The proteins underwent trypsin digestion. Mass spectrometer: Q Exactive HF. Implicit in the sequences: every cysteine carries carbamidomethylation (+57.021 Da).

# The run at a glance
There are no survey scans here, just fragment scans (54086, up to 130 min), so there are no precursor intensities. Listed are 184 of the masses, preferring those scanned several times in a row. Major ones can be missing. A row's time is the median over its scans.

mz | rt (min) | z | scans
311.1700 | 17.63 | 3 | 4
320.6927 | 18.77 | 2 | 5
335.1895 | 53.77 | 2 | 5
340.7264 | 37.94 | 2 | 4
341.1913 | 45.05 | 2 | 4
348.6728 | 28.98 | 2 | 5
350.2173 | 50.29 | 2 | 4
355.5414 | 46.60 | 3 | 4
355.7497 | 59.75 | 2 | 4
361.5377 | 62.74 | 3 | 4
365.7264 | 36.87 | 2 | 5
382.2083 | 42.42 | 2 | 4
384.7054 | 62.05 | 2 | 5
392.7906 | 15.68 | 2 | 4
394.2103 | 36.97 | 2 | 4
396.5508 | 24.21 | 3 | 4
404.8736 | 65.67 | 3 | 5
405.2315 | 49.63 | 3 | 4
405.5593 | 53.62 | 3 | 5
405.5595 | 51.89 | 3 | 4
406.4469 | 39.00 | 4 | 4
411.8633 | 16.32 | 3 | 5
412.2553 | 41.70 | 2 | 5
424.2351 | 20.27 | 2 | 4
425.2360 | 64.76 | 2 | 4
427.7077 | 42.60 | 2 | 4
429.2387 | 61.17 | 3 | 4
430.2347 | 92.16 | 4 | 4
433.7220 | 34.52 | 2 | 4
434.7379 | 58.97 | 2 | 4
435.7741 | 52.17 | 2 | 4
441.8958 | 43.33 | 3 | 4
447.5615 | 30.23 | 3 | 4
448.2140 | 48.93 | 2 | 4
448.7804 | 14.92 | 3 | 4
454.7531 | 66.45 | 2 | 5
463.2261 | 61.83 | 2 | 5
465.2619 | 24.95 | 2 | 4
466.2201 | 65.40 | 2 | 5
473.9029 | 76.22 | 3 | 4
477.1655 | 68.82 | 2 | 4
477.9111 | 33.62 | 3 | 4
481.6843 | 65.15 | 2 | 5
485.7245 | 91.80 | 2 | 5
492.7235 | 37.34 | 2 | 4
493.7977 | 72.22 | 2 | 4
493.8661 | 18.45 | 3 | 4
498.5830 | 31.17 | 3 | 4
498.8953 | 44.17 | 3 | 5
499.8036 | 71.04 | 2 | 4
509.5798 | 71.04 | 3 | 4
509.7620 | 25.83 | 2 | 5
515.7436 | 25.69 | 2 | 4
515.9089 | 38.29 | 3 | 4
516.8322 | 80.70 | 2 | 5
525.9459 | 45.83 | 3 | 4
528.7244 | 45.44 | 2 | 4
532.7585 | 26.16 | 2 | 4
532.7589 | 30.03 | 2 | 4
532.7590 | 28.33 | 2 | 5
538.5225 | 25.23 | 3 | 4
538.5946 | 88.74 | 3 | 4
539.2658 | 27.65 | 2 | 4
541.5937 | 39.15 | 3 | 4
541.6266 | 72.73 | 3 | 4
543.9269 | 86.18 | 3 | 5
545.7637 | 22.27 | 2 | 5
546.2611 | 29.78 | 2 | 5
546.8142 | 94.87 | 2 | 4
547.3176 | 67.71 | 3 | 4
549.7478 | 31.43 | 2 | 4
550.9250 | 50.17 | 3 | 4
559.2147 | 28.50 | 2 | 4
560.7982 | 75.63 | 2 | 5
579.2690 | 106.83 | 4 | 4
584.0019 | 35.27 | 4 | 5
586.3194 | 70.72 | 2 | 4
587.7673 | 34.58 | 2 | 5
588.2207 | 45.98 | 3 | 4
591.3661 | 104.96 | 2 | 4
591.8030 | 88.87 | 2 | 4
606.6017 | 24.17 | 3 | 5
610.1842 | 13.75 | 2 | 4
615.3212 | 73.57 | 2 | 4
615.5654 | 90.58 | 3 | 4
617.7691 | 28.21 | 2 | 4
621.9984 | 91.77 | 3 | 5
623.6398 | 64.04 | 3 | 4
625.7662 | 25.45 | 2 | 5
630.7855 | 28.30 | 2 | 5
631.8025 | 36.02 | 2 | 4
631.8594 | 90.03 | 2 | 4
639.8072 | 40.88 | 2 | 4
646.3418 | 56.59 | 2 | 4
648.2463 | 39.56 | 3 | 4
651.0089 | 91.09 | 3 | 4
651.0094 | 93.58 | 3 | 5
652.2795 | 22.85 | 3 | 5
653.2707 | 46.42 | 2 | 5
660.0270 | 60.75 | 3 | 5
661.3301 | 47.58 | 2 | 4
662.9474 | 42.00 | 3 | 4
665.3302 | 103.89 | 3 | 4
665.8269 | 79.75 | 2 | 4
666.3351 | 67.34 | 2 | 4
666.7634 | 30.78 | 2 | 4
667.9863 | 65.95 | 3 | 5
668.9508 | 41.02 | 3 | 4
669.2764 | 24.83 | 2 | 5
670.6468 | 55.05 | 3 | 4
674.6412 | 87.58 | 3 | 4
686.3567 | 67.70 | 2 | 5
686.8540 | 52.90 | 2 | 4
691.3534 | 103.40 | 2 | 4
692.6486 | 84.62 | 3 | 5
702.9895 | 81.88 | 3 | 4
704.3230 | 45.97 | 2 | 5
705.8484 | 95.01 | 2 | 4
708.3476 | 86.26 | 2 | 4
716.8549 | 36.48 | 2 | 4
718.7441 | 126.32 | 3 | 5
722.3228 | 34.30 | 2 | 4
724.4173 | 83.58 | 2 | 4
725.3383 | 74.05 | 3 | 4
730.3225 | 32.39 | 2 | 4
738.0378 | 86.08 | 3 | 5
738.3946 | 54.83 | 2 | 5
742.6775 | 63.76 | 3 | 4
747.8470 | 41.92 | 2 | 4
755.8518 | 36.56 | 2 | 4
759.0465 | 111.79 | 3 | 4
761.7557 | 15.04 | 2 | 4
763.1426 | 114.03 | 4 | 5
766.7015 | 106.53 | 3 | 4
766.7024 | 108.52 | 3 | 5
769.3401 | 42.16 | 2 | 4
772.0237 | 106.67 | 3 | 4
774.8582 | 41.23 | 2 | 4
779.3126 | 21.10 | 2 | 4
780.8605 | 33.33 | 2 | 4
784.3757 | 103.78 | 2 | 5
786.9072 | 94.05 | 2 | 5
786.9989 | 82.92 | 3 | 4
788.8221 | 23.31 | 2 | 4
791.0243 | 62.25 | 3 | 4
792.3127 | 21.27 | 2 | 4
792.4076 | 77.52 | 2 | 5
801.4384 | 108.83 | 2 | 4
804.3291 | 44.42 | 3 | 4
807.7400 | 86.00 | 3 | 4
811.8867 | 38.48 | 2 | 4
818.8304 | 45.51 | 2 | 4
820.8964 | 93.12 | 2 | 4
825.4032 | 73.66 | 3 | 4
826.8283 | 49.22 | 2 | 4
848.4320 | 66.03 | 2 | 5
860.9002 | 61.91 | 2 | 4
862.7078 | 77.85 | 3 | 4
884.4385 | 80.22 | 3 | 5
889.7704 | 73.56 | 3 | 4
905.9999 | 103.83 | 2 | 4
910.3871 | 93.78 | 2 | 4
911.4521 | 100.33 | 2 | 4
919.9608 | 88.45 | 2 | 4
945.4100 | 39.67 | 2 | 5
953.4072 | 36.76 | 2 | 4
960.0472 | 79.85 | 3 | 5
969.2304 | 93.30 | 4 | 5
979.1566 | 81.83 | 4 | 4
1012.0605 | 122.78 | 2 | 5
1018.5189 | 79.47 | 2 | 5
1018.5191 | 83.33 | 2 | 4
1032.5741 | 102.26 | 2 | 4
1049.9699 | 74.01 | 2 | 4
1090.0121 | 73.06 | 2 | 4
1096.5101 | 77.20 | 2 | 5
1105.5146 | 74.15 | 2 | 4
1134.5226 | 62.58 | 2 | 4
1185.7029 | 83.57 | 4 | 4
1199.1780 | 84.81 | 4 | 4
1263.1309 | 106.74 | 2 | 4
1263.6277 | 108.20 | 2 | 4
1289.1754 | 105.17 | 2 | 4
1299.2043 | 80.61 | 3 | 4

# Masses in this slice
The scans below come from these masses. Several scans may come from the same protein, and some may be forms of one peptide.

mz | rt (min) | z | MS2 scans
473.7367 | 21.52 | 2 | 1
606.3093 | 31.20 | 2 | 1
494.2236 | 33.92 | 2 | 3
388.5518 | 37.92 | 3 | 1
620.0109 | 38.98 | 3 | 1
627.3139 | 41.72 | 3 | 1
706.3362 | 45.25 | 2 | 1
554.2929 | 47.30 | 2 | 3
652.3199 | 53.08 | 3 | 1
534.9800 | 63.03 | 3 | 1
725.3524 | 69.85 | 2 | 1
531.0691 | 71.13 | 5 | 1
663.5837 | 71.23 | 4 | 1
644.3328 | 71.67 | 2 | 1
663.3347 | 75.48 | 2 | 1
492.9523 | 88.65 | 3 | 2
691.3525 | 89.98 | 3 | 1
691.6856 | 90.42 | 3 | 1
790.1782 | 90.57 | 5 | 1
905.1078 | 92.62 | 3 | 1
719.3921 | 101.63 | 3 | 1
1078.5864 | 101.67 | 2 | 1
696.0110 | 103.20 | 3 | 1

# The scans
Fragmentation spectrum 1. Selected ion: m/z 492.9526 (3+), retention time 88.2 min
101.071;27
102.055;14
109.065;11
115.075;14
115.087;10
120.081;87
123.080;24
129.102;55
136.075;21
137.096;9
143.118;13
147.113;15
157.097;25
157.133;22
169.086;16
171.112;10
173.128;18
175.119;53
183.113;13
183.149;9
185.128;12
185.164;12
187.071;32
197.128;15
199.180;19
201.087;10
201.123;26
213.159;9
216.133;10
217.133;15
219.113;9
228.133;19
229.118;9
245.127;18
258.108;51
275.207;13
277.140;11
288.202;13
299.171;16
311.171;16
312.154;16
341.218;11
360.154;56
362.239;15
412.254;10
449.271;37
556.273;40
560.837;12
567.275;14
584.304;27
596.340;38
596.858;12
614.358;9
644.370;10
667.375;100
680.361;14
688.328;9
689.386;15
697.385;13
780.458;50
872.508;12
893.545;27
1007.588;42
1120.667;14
Candidates, best first:
1. VGEALNLLAFSSKK	0.99
Labelled peaks:
* 102.06 = imm(E)
* 120.08 = imm(F)
* 129.10 = a2
* 147.11 = y1
* 157.10 = b2
* 157.13 = int AL-CO
* 185.13 = int AL
* 187.07 = int GE
* 201.09 = int EA
* 216.13 = y4-H2O^2
* 219.11 = int AF
* 228.13 = int LN
* 258.11 = int GEA
* 275.21 = y2
* 299.17 = int ALN
* 341.22 = int LNL
* 362.24 = y3
* 412.25 = int ALNL
* 449.27 = y4
* 560.84 = y10^2
* 567.28 = b6-NH3
* 584.30 = b6
* 596.34 = y5
* 667.38 = y6
* 680.36 = b7-NH3
* 689.39 = y13^2
* 697.39 = b7
* 780.46 = y7
* 893.55 = y8
* 1007.59 = y9
* 1120.67 = y10

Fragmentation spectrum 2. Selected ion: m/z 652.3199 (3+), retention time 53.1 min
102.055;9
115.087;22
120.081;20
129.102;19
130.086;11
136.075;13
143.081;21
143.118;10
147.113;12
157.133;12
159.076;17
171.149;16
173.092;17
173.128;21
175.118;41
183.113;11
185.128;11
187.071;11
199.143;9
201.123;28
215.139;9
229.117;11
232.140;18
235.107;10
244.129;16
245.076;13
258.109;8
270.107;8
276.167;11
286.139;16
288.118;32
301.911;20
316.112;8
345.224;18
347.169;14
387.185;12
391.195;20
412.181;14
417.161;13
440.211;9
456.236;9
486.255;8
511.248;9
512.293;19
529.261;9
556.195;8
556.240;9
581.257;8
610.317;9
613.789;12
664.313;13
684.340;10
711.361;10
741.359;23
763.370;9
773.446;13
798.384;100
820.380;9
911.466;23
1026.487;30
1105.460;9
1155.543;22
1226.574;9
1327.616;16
Candidates, best first: unknown

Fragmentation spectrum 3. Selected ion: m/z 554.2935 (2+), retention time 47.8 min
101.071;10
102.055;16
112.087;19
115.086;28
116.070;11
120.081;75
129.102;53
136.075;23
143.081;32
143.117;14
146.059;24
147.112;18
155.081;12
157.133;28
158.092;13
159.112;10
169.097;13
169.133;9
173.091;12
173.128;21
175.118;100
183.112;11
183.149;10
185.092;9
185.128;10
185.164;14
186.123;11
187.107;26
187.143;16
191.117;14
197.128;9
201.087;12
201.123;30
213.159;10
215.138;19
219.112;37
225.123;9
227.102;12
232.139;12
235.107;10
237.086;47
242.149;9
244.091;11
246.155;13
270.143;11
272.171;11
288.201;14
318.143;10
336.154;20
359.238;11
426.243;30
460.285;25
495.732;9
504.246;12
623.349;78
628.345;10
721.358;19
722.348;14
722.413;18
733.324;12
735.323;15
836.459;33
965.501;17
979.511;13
Candidates, best first:
1. AAENVYTAIR	0.99
Labelled peaks:
* 102.06 = imm(E)
* 112.09 = imm(R-NH3)
* 115.09 = a2
* 136.08 = imm(Y)
* 143.08 = b2
* 158.09 = y1-NH3
* 175.12 = y1
* 288.20 = y2
* 318.14 = int YTA-H2O
* 336.15 = int YTA
* 359.24 = y3
* 460.29 = y4
* 623.35 = y5
* 722.41 = y6
* 836.46 = y7
* 965.50 = y8

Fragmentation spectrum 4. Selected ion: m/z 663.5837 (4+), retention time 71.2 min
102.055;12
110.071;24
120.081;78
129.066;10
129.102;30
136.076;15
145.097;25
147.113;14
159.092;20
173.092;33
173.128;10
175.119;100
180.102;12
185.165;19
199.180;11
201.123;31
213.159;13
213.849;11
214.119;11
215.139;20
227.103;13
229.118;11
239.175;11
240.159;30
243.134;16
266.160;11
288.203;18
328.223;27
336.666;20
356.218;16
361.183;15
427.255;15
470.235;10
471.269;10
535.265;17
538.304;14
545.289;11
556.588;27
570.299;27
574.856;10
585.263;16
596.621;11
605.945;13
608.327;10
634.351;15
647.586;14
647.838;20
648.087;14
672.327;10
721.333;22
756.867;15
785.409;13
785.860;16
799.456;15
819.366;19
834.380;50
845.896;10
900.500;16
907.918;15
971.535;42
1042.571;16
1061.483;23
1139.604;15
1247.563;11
Candidates, best first:
1. RTPDDSFLEWHKPASVLHNM(ox)VR	0.99
Labelled peaks:
* 102.06 = imm(E)
* 110.07 = imm(H)
* 120.08 = imm(F)
* 159.09 = imm(W)
* 175.12 = y1
* 336.67 = y5^2
* 470.24 = b4
* 471.27 = y4-CH4SO
* 535.27 = y4
* 538.30 = y10-CH4SO^2
* 570.30 = y10^2
* 585.26 = b5
* 608.33 = y5-CH4SO
* 634.35 = y11^2
* 647.59 = parent-CH4SO^4
* 647.84 = parent-CH4SO^4 isotope
* 648.09 = parent-CH4SO^4 2nd isotope
* 672.33 = y5
* 756.87 = b12^2
* 785.41 = y6
* 819.37 = b7
* 1061.48 = b9
* 1139.60 = y10
* 1247.56 = b10

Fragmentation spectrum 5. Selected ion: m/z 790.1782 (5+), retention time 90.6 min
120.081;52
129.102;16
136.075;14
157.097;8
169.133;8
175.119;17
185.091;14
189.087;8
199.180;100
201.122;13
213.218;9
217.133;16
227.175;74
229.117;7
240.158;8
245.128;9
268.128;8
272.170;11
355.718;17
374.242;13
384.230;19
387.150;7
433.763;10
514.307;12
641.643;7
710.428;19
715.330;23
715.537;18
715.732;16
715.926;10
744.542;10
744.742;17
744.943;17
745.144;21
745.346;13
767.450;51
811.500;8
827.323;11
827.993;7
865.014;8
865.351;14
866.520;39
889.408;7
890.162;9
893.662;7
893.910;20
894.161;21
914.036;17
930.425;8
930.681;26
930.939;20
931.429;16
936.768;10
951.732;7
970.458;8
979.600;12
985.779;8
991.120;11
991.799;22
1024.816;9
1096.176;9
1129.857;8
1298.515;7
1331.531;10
Candidates, best first:
1. IIFPSTSEVYGM(diox)CSDKYFDEDHSNLIVGPVNKPR	0.30
Labelled peaks:
* 120.08 = imm(F)
* 129.10 = int VG-CO
* 136.08 = imm(Y)
* 157.10 = int VG
* 175.12 = y1
* 185.09 = int PS
* 189.09 = int ST
* 199.18 = a2
* 201.12 = int EV-CO
* 217.13 = int FP-CO
* 227.18 = b2
* 229.12 = int EV
* 245.13 = int FP
* 272.17 = y2
* 355.72 = y6^2
* 374.24 = b3
* 384.23 = y7^2
* 433.76 = y8^2
* 514.31 = y4
* 710.43 = y6
* 744.94 = y32^5
* 745.14 = y32^5 isotope
* 745.35 = y32^5 2nd isotope
* 767.45 = y7
* 866.52 = y8
* 979.60 = y9
* 991.80 = y25^3
* 1024.82 = y26^3

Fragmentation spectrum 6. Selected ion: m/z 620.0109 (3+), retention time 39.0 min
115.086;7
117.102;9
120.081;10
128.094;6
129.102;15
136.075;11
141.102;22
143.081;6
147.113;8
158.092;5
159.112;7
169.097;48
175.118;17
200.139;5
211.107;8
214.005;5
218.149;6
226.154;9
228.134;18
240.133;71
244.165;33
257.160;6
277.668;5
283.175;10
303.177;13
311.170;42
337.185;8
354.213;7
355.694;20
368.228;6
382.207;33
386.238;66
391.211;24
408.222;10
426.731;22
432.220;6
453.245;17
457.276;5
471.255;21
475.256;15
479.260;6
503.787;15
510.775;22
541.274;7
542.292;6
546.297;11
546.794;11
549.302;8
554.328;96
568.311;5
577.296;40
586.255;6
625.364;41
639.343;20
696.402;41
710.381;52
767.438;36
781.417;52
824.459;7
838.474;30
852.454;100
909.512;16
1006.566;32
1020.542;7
Candidates, best first:
1. AAAPAAKAEAPAAAAAPAPAAK	0.70
2. AAAPAAKAEAAPAAAAPAPAAK	0.05
Labelled peaks, taking the likeliest candidate:
* 115.09 = a2
* 129.10 = y1-H2O
* 141.10 = int AP-CO
* 143.08 = b2
* 147.11 = y1
* 169.10 = int AP
* 200.14 = y2-H2O
* 218.15 = y2
* 240.13 = int AAP
* 277.67 = y6^2
* 283.18 = a4
* 311.17 = b4
* 337.19 = int APAP
* 354.21 = a5
* 368.23 = y4-H2O
* 382.21 = b5
* 386.24 = y4
* 391.21 = b9^2
* 408.22 = int PAPAA
* 426.73 = b10^2
* 453.25 = b6
* 457.28 = y5
* 475.26 = b11^2
* 503.79 = y12^2
* 510.78 = b12^2
* 546.30 = b13^2
* 546.79 = b13^2 isotope
* 554.33 = y6
* 568.31 = int PAAKAE
* 625.36 = y7
* 639.34 = y15^2
* 696.40 = y8
* 767.44 = y9
* 781.42 = b9
* 824.46 = a10
* 838.47 = y10
* 852.45 = b10
* 909.51 = y11
* 1006.57 = y12
* 1020.54 = b12

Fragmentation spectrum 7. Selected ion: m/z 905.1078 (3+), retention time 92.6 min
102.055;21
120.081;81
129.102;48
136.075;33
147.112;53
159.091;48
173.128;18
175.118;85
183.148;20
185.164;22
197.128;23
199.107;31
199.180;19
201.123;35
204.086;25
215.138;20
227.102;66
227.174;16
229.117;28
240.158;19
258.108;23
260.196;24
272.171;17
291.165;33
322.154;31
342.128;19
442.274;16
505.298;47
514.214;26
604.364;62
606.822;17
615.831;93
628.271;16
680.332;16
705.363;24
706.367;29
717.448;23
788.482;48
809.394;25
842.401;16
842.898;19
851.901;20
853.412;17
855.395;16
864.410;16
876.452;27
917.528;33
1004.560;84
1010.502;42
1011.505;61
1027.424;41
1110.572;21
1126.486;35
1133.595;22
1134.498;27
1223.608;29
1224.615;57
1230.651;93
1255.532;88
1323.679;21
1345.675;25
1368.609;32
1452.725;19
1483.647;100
Candidates, best first:
1. WYQDRYDVEIDPESEAIVTIGSK	0.99
Labelled peaks:
* 102.06 = imm(E)
* 129.10 = y1-H2O
* 136.08 = imm(Y)
* 147.11 = y1
* 159.09 = imm(W)
* 173.13 = int VT-CO
* 197.13 = int TI-H2O
* 199.11 = int PE-CO
* 201.12 = int VT
* 215.14 = int TI
* 227.10 = int PE
* 229.12 = int VE
* 291.17 = y3
* 322.15 = a2
* 342.13 = int DPE
* 505.30 = y5
* 514.21 = b7^2
* 604.36 = y6
* 606.82 = y12-H2O^2
* 615.83 = y12^2
* 628.27 = b9^2
* 717.45 = y7
* 788.48 = y8
* 917.53 = y9
* 1004.56 = y10
* 1027.42 = b7
* 1126.49 = b8
* 1133.60 = y11
* 1230.65 = y12
* 1255.53 = b9
* 1345.68 = y13
* 1368.61 = b10
* 1483.65 = b11
Another precursor seems to contribute: AEGVEVNVGTFPFAASGR, 2+, precursor 904.45. Ions: y1 175.12, b3 258.11, y7 705.36, y10 1010.50, y12 1223.61

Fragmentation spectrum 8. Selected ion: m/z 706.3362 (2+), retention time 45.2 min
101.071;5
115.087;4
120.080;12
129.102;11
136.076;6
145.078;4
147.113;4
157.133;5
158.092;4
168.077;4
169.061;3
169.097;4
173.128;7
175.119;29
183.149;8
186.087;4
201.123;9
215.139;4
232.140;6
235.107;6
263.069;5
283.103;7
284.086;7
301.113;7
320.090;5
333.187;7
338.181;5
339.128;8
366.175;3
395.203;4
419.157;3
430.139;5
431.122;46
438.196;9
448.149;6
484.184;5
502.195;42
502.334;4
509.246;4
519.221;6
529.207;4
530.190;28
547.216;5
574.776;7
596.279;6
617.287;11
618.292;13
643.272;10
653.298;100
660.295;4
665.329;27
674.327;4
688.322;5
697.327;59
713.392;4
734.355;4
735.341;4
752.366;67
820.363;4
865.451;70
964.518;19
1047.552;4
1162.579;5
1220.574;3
Candidates, best first:
1. QGDM(ox)VLVGSNYGR	0.99
Labelled peaks:
* 101.07 = a1
* 136.08 = imm(Y)
* 158.09 = a2
* 168.08 = b2-H2O
* 169.06 = b2-NH3
* 175.12 = y1
* 186.09 = b2
* 232.14 = y2
* 263.07 = int DM(ox)
* 283.10 = b3-H2O
* 284.09 = b3-NH3
* 301.11 = b3
* 320.09 = int GDM(ox)
* 395.20 = y3
* 419.16 = int GDM(ox)V
* 430.14 = b4-H2O
* 431.12 = b4-NH3
* 448.15 = b4
* 509.25 = y4
* 519.22 = a5
* 529.21 = b5-H2O
* 530.19 = b5-NH3
* 547.22 = b5
* 596.28 = y5
* 643.27 = b6-NH3
* 653.30 = y6
* 660.30 = b6
* 697.33 = parent-H2O^2
* 734.36 = y7-H2O
* 735.34 = y7-NH3
* 752.37 = y7
* 865.45 = y8
* 964.52 = y9
* 1047.55 = y10-CH4SO
* 1162.58 = y11-CH4SO

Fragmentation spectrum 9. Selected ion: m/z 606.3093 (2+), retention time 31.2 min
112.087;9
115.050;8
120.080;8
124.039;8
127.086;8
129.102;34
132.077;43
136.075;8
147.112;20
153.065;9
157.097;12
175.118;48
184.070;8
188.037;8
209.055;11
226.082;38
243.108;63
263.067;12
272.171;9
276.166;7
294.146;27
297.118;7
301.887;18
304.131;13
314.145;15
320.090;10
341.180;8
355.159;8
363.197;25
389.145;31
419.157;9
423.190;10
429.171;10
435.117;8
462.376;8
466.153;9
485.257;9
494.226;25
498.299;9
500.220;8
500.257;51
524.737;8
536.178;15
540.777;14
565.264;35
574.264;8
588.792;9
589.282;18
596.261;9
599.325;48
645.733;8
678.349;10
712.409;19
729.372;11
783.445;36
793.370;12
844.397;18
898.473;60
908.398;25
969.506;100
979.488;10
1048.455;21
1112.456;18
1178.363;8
Candidates, best first: unknown

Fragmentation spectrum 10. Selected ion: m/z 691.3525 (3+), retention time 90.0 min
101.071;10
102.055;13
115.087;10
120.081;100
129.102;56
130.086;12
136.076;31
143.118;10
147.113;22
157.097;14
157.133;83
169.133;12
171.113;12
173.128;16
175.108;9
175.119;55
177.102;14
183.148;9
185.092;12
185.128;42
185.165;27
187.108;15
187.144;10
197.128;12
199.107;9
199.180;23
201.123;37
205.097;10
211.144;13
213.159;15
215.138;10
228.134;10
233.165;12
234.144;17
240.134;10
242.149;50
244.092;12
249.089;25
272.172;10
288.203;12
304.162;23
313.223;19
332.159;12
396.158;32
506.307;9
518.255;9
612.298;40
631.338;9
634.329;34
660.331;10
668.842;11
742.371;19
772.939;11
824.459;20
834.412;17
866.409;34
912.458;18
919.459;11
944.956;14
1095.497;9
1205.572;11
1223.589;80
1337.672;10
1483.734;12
Candidates, best first:
1. ALGVTM(ox)FLPEEDRYSLSK	0.90
Labelled peaks:
* 102.06 = imm(E)
* 120.08 = imm(F)
* 129.10 = y1-H2O
* 130.09 = y1-NH3
* 136.08 = imm(Y)
* 143.12 = int LG-CO
* 147.11 = y1
* 157.10 = int GV
* 157.13 = a2
* 171.11 = int LG
* 173.13 = int VT-CO
* 183.15 = int LP-CO
* 185.13 = b2
* 201.12 = int VT
* 211.14 = int LP
* 234.14 = y2
* 242.15 = b3
* 249.09 = int TM(ox)
* 396.16 = int TM(ox)F
* 612.30 = y10^2
* 660.33 = y11-NH3^2
* 668.84 = y11^2
* 742.37 = y12^2
* 834.41 = y14-CH4SO^2
* 866.41 = y14^2
* 1205.57 = y10-H2O
* 1223.59 = y10
* 1483.73 = y12

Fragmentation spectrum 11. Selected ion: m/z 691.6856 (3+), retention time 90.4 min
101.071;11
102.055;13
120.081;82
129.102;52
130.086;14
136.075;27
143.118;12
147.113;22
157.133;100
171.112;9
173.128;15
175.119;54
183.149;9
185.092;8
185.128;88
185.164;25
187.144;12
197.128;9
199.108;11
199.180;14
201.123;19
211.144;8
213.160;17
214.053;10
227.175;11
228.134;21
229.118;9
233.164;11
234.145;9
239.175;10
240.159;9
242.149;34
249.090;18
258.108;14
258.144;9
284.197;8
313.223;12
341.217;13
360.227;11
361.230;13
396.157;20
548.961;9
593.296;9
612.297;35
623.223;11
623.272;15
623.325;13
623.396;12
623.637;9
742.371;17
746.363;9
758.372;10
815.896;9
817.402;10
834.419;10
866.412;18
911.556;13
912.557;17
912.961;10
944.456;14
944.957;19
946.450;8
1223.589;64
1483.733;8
Candidates, best first:
1. ALGVTM(ox)FLPEEDRYSLSK isolated at M+1	0.90
Labelled peaks:
* 102.06 = imm(E)
* 120.08 = imm(F)
* 129.10 = y1-H2O
* 130.09 = y1-NH3
* 136.08 = imm(Y)
* 143.12 = int LG-CO
* 147.11 = y1
* 157.13 = a2
* 171.11 = int LG
* 173.13 = int VT-CO
* 183.15 = int LP-CO
* 185.13 = b2
* 201.12 = int VT
* 211.14 = int LP
* 234.15 = y2
* 242.15 = b3
* 249.09 = int TM(ox)
* 258.14 = int GVT
* 313.22 = a4
* 341.22 = b4
* 396.16 = int TM(ox)F
* 612.30 = y10^2
* 742.37 = y12^2
* 815.90 = y13^2
* 834.42 = y14-CH4SO^2
* 866.41 = y14^2
* 944.46 = y16^2
* 944.96 = y16^2 isotope
* 1223.59 = y10
* 1483.73 = y12

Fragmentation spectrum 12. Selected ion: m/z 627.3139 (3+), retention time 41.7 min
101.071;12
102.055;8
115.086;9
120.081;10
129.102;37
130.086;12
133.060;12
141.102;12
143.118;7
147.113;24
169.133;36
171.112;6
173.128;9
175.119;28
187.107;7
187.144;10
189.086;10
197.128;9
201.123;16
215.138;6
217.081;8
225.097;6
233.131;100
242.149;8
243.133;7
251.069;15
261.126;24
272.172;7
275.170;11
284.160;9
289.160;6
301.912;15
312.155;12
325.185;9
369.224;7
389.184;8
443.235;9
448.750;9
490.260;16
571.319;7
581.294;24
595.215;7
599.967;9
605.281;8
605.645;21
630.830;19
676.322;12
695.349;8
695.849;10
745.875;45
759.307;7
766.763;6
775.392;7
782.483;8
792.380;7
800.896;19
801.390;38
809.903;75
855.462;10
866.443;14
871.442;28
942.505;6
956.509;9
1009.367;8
Candidates, best first:
1. M(ox)IQTESRLEVADNTGAK isolated at M+1	0.99
Labelled peaks:
* 101.07 = imm(Q)
* 102.06 = imm(E)
* 129.10 = y1-H2O
* 130.09 = y1-NH3
* 143.12 = int VA-CO
* 147.11 = y1
* 171.11 = int VA
* 189.09 = int ES-CO
* 197.13 = b2-CH4SO
* 201.12 = y2-NH3
* 215.14 = int LE-CO
* 217.08 = int ES
* 233.13 = a2
* 242.15 = int IQ
* 243.13 = int LE
* 261.13 = b2
* 275.17 = y3
* 325.19 = b3-CH4SO
* 389.18 = b3
* 490.26 = y5
* 605.28 = y6
* 605.65 = parent-CH4SO^3
* 630.83 = y12^2
* 676.32 = y7
* 745.88 = y14^2
* 775.39 = y8
* 800.90 = y15-H2O^2
* 801.39 = y15-NH3^2
* 809.90 = y15^2
* 866.44 = y16^2

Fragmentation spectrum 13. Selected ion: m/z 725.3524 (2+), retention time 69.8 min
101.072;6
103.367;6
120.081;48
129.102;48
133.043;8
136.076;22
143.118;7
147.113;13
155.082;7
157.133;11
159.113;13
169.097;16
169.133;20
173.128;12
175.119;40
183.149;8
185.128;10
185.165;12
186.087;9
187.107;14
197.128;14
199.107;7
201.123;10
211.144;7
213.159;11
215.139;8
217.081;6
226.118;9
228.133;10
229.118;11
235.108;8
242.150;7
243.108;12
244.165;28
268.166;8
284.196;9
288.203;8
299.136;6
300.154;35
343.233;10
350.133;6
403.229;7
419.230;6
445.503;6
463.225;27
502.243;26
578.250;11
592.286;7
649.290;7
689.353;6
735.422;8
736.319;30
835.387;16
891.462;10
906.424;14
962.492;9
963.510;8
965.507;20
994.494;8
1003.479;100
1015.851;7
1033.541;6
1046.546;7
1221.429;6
Candidates, best first:
1. ADLFPAVSAN(deam)GSGSR	0.98
Labelled peaks:
* 120.08 = imm(F)
* 175.12 = y1
* 268.17 = int PAV
* 300.15 = b3
* 463.23 = y5
* 502.24 = y11^2
* 578.25 = y6
* 649.29 = y7
* 736.32 = y8
* 835.39 = y9
* 906.42 = y10
* 1003.48 = y11

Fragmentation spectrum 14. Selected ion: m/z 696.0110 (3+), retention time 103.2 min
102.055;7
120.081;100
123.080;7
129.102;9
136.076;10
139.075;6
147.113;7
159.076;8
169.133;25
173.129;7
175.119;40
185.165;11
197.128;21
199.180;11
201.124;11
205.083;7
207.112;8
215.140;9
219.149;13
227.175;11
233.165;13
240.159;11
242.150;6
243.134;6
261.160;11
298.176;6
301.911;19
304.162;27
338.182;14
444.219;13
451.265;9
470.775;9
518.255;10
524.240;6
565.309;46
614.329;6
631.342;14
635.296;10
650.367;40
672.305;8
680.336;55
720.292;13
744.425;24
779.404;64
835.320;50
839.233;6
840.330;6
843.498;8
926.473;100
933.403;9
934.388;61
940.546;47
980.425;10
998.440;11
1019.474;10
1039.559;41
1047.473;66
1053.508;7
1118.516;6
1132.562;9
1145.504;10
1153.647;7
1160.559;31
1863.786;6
Candidates, best first:
1. FRDEGN(deam)DVLLFVDNIYR	0.95
Labelled peaks:
* 102.06 = imm(E)
* 120.08 = imm(F)
* 136.08 = imm(Y)
* 175.12 = y1
* 199.18 = int LL-CO
* 227.18 = int LL
* 233.17 = int LF-CO
* 261.16 = int LF
* 338.18 = y2
* 451.27 = y3
* 524.24 = b9^2
* 565.31 = y4
* 680.34 = y5
* 720.29 = b6
* 779.40 = y6
* 835.32 = b7
* 926.47 = y7
* 934.39 = b8
* 1019.47 = a9
* 1039.56 = y8
* 1047.47 = b9
* 1132.56 = a10
* 1160.56 = b10

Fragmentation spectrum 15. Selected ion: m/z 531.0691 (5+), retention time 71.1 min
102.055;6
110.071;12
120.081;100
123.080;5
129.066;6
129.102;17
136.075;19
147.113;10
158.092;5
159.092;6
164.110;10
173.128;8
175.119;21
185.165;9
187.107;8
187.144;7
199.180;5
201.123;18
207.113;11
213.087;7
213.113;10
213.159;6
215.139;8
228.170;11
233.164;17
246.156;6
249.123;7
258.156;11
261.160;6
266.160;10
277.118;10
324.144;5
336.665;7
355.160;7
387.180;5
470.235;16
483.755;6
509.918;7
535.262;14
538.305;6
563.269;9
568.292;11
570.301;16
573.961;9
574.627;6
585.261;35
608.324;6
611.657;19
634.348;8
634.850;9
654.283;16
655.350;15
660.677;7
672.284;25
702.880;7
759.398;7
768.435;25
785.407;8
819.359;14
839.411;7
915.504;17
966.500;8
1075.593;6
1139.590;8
The same neutral mass as scan 4, at another charge and at about the same time. The peaks in common include that scan's b7, y1, y4, y5^2, y6, y10, y10^2 and y11^2.
Candidates, best first:
1. RTPDDSFLEWHKPASVLHNM(ox)VR	0.99
Labelled peaks:
* 102.06 = imm(E)
* 110.07 = imm(H)
* 120.08 = imm(F)
* 158.09 = y1-NH3
* 159.09 = imm(W)
* 175.12 = y1
* 185.17 = int VL-CO
* 187.11 = int SV
* 213.09 = int PD
* 213.16 = int VL
* 233.16 = int FL-CO
* 258.16 = b2
* 261.16 = int FL
* 266.16 = int HK
* 324.14 = int WH
* 336.67 = y5^2
* 470.24 = b4
* 535.26 = y4
* 538.31 = y10-CH4SO^2
* 570.30 = y10^2
* 573.96 = y14^3
* 585.26 = b5
* 608.32 = y5-CH4SO
* 611.66 = y15^3
* 634.35 = y11^2
* 634.85 = y11^2 isotope
* 654.28 = b6-H2O
* 702.88 = y12^2
* 785.41 = y6
* 819.36 = b7
* 1075.59 = y10-CH4SO
* 1139.59 = y10

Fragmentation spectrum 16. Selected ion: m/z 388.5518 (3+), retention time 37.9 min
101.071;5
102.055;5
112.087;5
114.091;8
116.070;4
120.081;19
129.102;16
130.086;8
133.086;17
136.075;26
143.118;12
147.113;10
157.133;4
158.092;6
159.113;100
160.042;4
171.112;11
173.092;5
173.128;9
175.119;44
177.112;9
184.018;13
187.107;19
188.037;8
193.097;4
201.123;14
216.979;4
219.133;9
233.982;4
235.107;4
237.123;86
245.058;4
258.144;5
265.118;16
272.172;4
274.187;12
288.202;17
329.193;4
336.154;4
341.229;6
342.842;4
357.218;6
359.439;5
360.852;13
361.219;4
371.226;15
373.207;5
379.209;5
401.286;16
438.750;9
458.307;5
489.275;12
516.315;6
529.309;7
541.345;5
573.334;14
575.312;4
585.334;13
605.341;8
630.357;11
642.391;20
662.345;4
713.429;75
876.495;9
Candidates, best first:
1. SVTYAIRPEK	0.99
Labelled peaks:
* 102.06 = imm(E)
* 112.09 = imm(R-NH3)
* 129.10 = y1-H2O
* 130.09 = y1-NH3
* 136.08 = imm(Y)
* 147.11 = y1
* 159.11 = a2
* 187.11 = b2
* 258.14 = y2-H2O
* 336.15 = int TYA
* 341.23 = int AIR
* 357.22 = y6^2
* 373.21 = y3
* 438.75 = y7^2
* 489.28 = y8^2
* 529.31 = y4
* 642.39 = y5
* 713.43 = y6
* 876.50 = y7

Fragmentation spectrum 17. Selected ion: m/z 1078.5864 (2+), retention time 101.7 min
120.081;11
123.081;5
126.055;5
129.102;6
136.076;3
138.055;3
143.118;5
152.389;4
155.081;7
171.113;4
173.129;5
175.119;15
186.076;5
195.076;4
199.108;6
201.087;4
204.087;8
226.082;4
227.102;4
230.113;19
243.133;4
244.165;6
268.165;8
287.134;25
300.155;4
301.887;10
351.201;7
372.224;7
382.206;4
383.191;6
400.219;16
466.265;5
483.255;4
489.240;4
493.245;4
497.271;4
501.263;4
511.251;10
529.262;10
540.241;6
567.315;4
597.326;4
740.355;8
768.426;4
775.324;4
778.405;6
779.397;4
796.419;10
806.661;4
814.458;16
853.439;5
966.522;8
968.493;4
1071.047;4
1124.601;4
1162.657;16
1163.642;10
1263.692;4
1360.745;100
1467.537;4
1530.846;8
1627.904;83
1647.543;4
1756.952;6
Candidates, best first:
1. TQGLEPGLPTPVIITVYSDR	0.99
Labelled peaks:
* 136.08 = imm(Y)
* 143.12 = int GL-CO
* 155.08 = int PG
* 171.11 = int GL
* 175.12 = y1
* 199.11 = int PT
* 227.10 = int EP
* 230.11 = b2
* 243.13 = int LE
* 268.17 = int PGL
* 287.13 = b3
* 300.16 = int GLE
* 372.22 = a4
* 382.21 = b4-H2O
* 383.19 = b4-NH3
* 400.22 = b4
* 466.27 = int PGLPT
* 501.26 = a5
* 511.25 = b5-H2O
* 529.26 = b5
* 540.24 = y4
* 740.36 = y6
* 768.43 = a8
* 778.41 = b8-H2O
* 779.40 = b8-NH3
* 796.42 = b8
* 814.46 = y15^2
* 853.44 = y7
* 966.52 = y8
* 1162.66 = y10
* 1263.69 = y11
* 1360.75 = y12
* 1530.85 = y14
* 1627.90 = y15
* 1756.95 = y16

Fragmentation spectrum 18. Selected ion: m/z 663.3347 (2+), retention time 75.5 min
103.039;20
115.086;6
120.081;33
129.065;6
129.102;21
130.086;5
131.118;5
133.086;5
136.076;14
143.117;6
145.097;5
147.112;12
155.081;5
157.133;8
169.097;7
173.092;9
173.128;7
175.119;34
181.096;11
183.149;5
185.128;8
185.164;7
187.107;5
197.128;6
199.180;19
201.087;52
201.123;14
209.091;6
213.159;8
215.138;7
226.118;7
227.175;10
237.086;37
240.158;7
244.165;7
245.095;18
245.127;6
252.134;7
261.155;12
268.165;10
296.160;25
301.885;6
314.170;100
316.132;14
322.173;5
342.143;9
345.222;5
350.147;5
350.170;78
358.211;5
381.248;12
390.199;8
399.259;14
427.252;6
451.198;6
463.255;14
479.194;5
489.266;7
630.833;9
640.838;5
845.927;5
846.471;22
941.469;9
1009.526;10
Candidates, best first:
1. M(ox)PAYPFLVENK isolated at M+1	0.90
2. MP(ox)AYPFLVENK isolated at M+1	0.10
Labelled peaks, taking the likeliest candidate:
* 120.08 = imm(F)
* 129.10 = y1-H2O
* 130.09 = y1-NH3
* 136.08 = imm(Y)
* 147.11 = y1
* 181.10 = b2-CH4SO
* 245.10 = b2
* 252.13 = b3-CH4SO
* 261.16 = y2
* 316.13 = b3
* 390.20 = y3
* 451.20 = a4
* 479.19 = b4
* 489.27 = y4
* 630.83 = parent-CH4SO^2
* 846.47 = y7
* 1009.53 = y8

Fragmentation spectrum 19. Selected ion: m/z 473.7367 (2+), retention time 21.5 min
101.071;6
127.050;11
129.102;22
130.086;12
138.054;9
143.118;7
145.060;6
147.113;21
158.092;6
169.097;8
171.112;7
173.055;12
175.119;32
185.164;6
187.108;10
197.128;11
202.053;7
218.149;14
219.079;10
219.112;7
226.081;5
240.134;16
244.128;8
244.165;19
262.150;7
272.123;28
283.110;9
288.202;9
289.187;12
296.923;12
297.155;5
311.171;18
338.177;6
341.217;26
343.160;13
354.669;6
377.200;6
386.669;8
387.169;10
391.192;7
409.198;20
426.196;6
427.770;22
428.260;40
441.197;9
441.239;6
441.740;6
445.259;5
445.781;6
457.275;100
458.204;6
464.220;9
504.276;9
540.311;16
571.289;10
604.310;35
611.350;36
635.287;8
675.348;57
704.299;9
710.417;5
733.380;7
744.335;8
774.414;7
Candidates, best first:
1. (fo)-SGVAM(ox)PAAAK	0.50
2. S(fo)GVAM(ox)PAAAK	0.40
Labelled peaks, taking the likeliest candidate:
* 129.10 = y1-H2O
* 130.09 = y1-NH3
* 145.06 = a2
* 147.11 = y1
* 173.06 = b2
* 218.15 = y2
* 240.13 = int PAA
* 244.13 = a3
* 272.12 = b3
* 289.19 = y3
* 311.17 = int PAAA
* 338.18 = y7^2
* 343.16 = b4
* 387.17 = int AM(ox)PA
* 426.20 = b5-CH4SO
* 457.28 = y5
* 540.31 = y6-CH4SO
* 604.31 = y6
* 611.35 = y7-CH4SO
* 675.35 = y7
* 710.42 = y8-CH4SO
* 774.41 = y8

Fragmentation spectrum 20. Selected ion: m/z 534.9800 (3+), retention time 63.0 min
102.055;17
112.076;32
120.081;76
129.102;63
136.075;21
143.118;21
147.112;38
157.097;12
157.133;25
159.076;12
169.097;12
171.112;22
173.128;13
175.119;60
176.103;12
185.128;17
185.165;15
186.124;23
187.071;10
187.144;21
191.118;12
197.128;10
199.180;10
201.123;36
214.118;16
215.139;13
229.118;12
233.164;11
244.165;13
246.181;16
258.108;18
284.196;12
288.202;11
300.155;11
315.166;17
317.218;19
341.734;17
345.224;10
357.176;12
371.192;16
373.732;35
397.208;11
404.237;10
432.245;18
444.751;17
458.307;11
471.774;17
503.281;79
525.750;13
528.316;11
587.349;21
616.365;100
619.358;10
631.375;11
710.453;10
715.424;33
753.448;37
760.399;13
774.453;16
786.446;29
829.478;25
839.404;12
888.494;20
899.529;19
Candidates, best first:
1. KKM(ox)LTGVNVLADAVK	0.99
Labelled peaks:
* 129.10 = b2^2
* 147.11 = y1
* 246.18 = y2
* 258.11 = int ADA
* 284.20 = int VLA
* 300.16 = int LAD
* 317.22 = y3
* 357.18 = int ADAV
* 371.19 = int LADA
* 432.25 = y4
* 444.75 = b8^2
* 503.28 = y5
* 616.37 = y6
* 710.45 = b7-CH4SO
* 774.45 = b7
* 829.48 = y8
* 888.49 = b8

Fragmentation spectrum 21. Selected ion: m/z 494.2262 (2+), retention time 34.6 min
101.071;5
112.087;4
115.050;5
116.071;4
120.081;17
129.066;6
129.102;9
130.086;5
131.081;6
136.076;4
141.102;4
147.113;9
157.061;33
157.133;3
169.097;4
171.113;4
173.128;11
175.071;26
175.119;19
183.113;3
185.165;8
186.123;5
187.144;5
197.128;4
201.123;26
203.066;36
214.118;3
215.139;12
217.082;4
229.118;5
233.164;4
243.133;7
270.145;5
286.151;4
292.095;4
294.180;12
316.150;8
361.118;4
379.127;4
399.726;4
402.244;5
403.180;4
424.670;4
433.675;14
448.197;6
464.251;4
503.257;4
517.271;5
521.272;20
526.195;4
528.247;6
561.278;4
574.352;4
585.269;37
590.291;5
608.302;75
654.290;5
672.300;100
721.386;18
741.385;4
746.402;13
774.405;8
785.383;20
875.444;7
Candidates, best first:
1. SDISGSM(ox)FK	0.99
Labelled peaks:
* 120.08 = imm(F)
* 129.10 = y1-H2O
* 130.09 = y1-NH3
* 147.11 = y1
* 175.07 = a2
* 203.07 = b2
* 292.10 = int GSM(ox)
* 294.18 = y2
* 316.15 = b3
* 379.13 = int SGSM(ox)
* 403.18 = b4
* 464.25 = y4-CH4SO
* 521.27 = y5-CH4SO
* 528.25 = y4
* 585.27 = y5
* 608.30 = y6-CH4SO
* 654.29 = y6-H2O
* 672.30 = y6
* 721.39 = y7-CH4SO
* 785.38 = y7

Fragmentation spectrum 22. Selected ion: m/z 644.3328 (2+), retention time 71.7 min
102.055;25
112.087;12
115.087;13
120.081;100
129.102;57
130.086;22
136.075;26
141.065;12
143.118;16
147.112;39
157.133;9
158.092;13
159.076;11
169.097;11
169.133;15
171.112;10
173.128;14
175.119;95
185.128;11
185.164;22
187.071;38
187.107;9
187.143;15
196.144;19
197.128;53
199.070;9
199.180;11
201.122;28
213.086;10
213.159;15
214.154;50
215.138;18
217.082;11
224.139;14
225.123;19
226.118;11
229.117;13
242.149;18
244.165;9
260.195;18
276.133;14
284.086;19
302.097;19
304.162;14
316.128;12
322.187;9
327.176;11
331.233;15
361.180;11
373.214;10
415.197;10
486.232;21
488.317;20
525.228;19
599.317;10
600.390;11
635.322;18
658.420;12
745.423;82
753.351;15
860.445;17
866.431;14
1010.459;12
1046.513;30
Candidates, best first:
1. QLGEDPW(diox)VAIK	0.85
Labelled peaks:
* 102.06 = imm(E)
* 129.10 = y1-H2O
* 130.09 = y1-NH3
* 147.11 = y1
* 214.15 = a2
* 224.14 = b2-H2O
* 225.12 = b2-NH3
* 242.15 = b2
* 260.20 = y2
* 284.09 = int GED-H2O
* 302.10 = int GED
* 331.23 = y3
* 373.21 = y6^2
* 415.20 = int PW(diox)V
* 486.23 = int PW(diox)VA
* 525.23 = b5-H2O
* 599.32 = int PW(diox)VAI
* 635.32 = parent-H2O^2
* 745.42 = y6
* 860.45 = y7
* 1010.46 = b9-H2O
* 1046.51 = y9

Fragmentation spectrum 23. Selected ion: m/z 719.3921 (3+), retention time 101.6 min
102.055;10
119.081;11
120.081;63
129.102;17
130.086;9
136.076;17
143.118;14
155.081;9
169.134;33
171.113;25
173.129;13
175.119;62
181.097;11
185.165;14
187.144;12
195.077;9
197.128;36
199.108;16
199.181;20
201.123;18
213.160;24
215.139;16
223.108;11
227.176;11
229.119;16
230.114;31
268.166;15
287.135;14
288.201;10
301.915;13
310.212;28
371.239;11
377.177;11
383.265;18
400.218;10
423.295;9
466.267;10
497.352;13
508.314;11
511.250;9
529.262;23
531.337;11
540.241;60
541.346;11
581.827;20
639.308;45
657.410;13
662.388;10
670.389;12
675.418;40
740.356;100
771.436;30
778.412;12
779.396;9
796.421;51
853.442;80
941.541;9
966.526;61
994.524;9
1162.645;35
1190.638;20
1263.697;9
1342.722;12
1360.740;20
Same neutral mass as scan 17, at another charge and at about the same time. Recurring here: that scan's y1, y4, y6, y7, y8, y10, y11 and y12.
Candidates, best first:
1. TQGLEPGLPTPVIITVYSDR	0.99
Labelled peaks:
* 102.06 = imm(E)
* 136.08 = imm(Y)
* 143.12 = int GL-CO
* 155.08 = int PG
* 169.13 = int PV-CO
* 171.11 = int GL
* 173.13 = int TV-CO
* 175.12 = y1
* 181.10 = int PT-H2O
* 185.17 = int VI-CO
* 187.14 = int IT-CO
* 197.13 = int PV
* 199.11 = int PT
* 199.18 = int II-CO
* 201.12 = int TV
* 213.16 = int VI
* 215.14 = int IT
* 227.18 = int II
* 230.11 = b2
* 268.17 = int PGL
* 287.14 = b3
* 310.21 = int PVI
* 377.18 = y3
* 400.22 = b4
* 423.30 = int PVII
* 466.27 = int PGLPT
* 508.31 = int PTPVI
* 511.25 = b5-H2O
* 529.26 = b5
* 540.24 = y4
* 581.83 = y10^2
* 639.31 = y5
* 740.36 = y6
* 778.41 = b8-H2O
* 779.40 = b8-NH3
* 796.42 = b8
* 853.44 = y7
* 966.53 = y8
* 994.52 = b10
* 1162.65 = y10
* 1190.64 = b12
* 1263.70 = y11
* 1360.74 = y12

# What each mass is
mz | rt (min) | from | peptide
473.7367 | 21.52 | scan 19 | (fo)-SGVAM(ox)PAAAK (site uncertain)
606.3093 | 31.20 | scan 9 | no label
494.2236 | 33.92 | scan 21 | SDISGSM(ox)FK
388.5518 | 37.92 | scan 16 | SVTYAIRPEK
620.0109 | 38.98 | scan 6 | AAAPAAKAEAPAAAAAPAPAAK (uncertain)
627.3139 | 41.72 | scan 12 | M(ox)IQTESRLEVADNTGAK isolated at M+1
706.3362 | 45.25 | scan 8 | QGDM(ox)VLVGSNYGR
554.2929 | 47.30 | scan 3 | AAENVYTAIR
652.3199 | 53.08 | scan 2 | no label
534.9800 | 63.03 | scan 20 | KKM(ox)LTGVNVLADAVK
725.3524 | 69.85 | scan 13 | ADLFPAVSAN(deam)GSGSR
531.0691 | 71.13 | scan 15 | RTPDDSFLEWHKPASVLHNM(ox)VR
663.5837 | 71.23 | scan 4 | RTPDDSFLEWHKPASVLHNM(ox)VR
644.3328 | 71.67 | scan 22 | QLGEDPW(diox)VAIK
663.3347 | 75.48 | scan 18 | M(ox)PAYPFLVENK isolated at M+1 (site uncertain)
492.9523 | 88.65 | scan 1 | VGEALNLLAFSSKK
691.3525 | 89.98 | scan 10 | ALGVTM(ox)FLPEEDRYSLSK
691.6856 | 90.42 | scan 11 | ALGVTM(ox)FLPEEDRYSLSK isolated at M+1
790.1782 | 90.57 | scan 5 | IIFPSTSEVYGM(diox)CSDKYFDEDHSNLIVGPVNKPR (only a guess)
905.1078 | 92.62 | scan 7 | WYQDRYDVEIDPESEAIVTIGSK
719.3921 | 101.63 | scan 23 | TQGLEPGLPTPVIITVYSDR
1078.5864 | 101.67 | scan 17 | TQGLEPGLPTPVIITVYSDR
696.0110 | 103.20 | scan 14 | FRDEGN(deam)DVLLFVDNIYR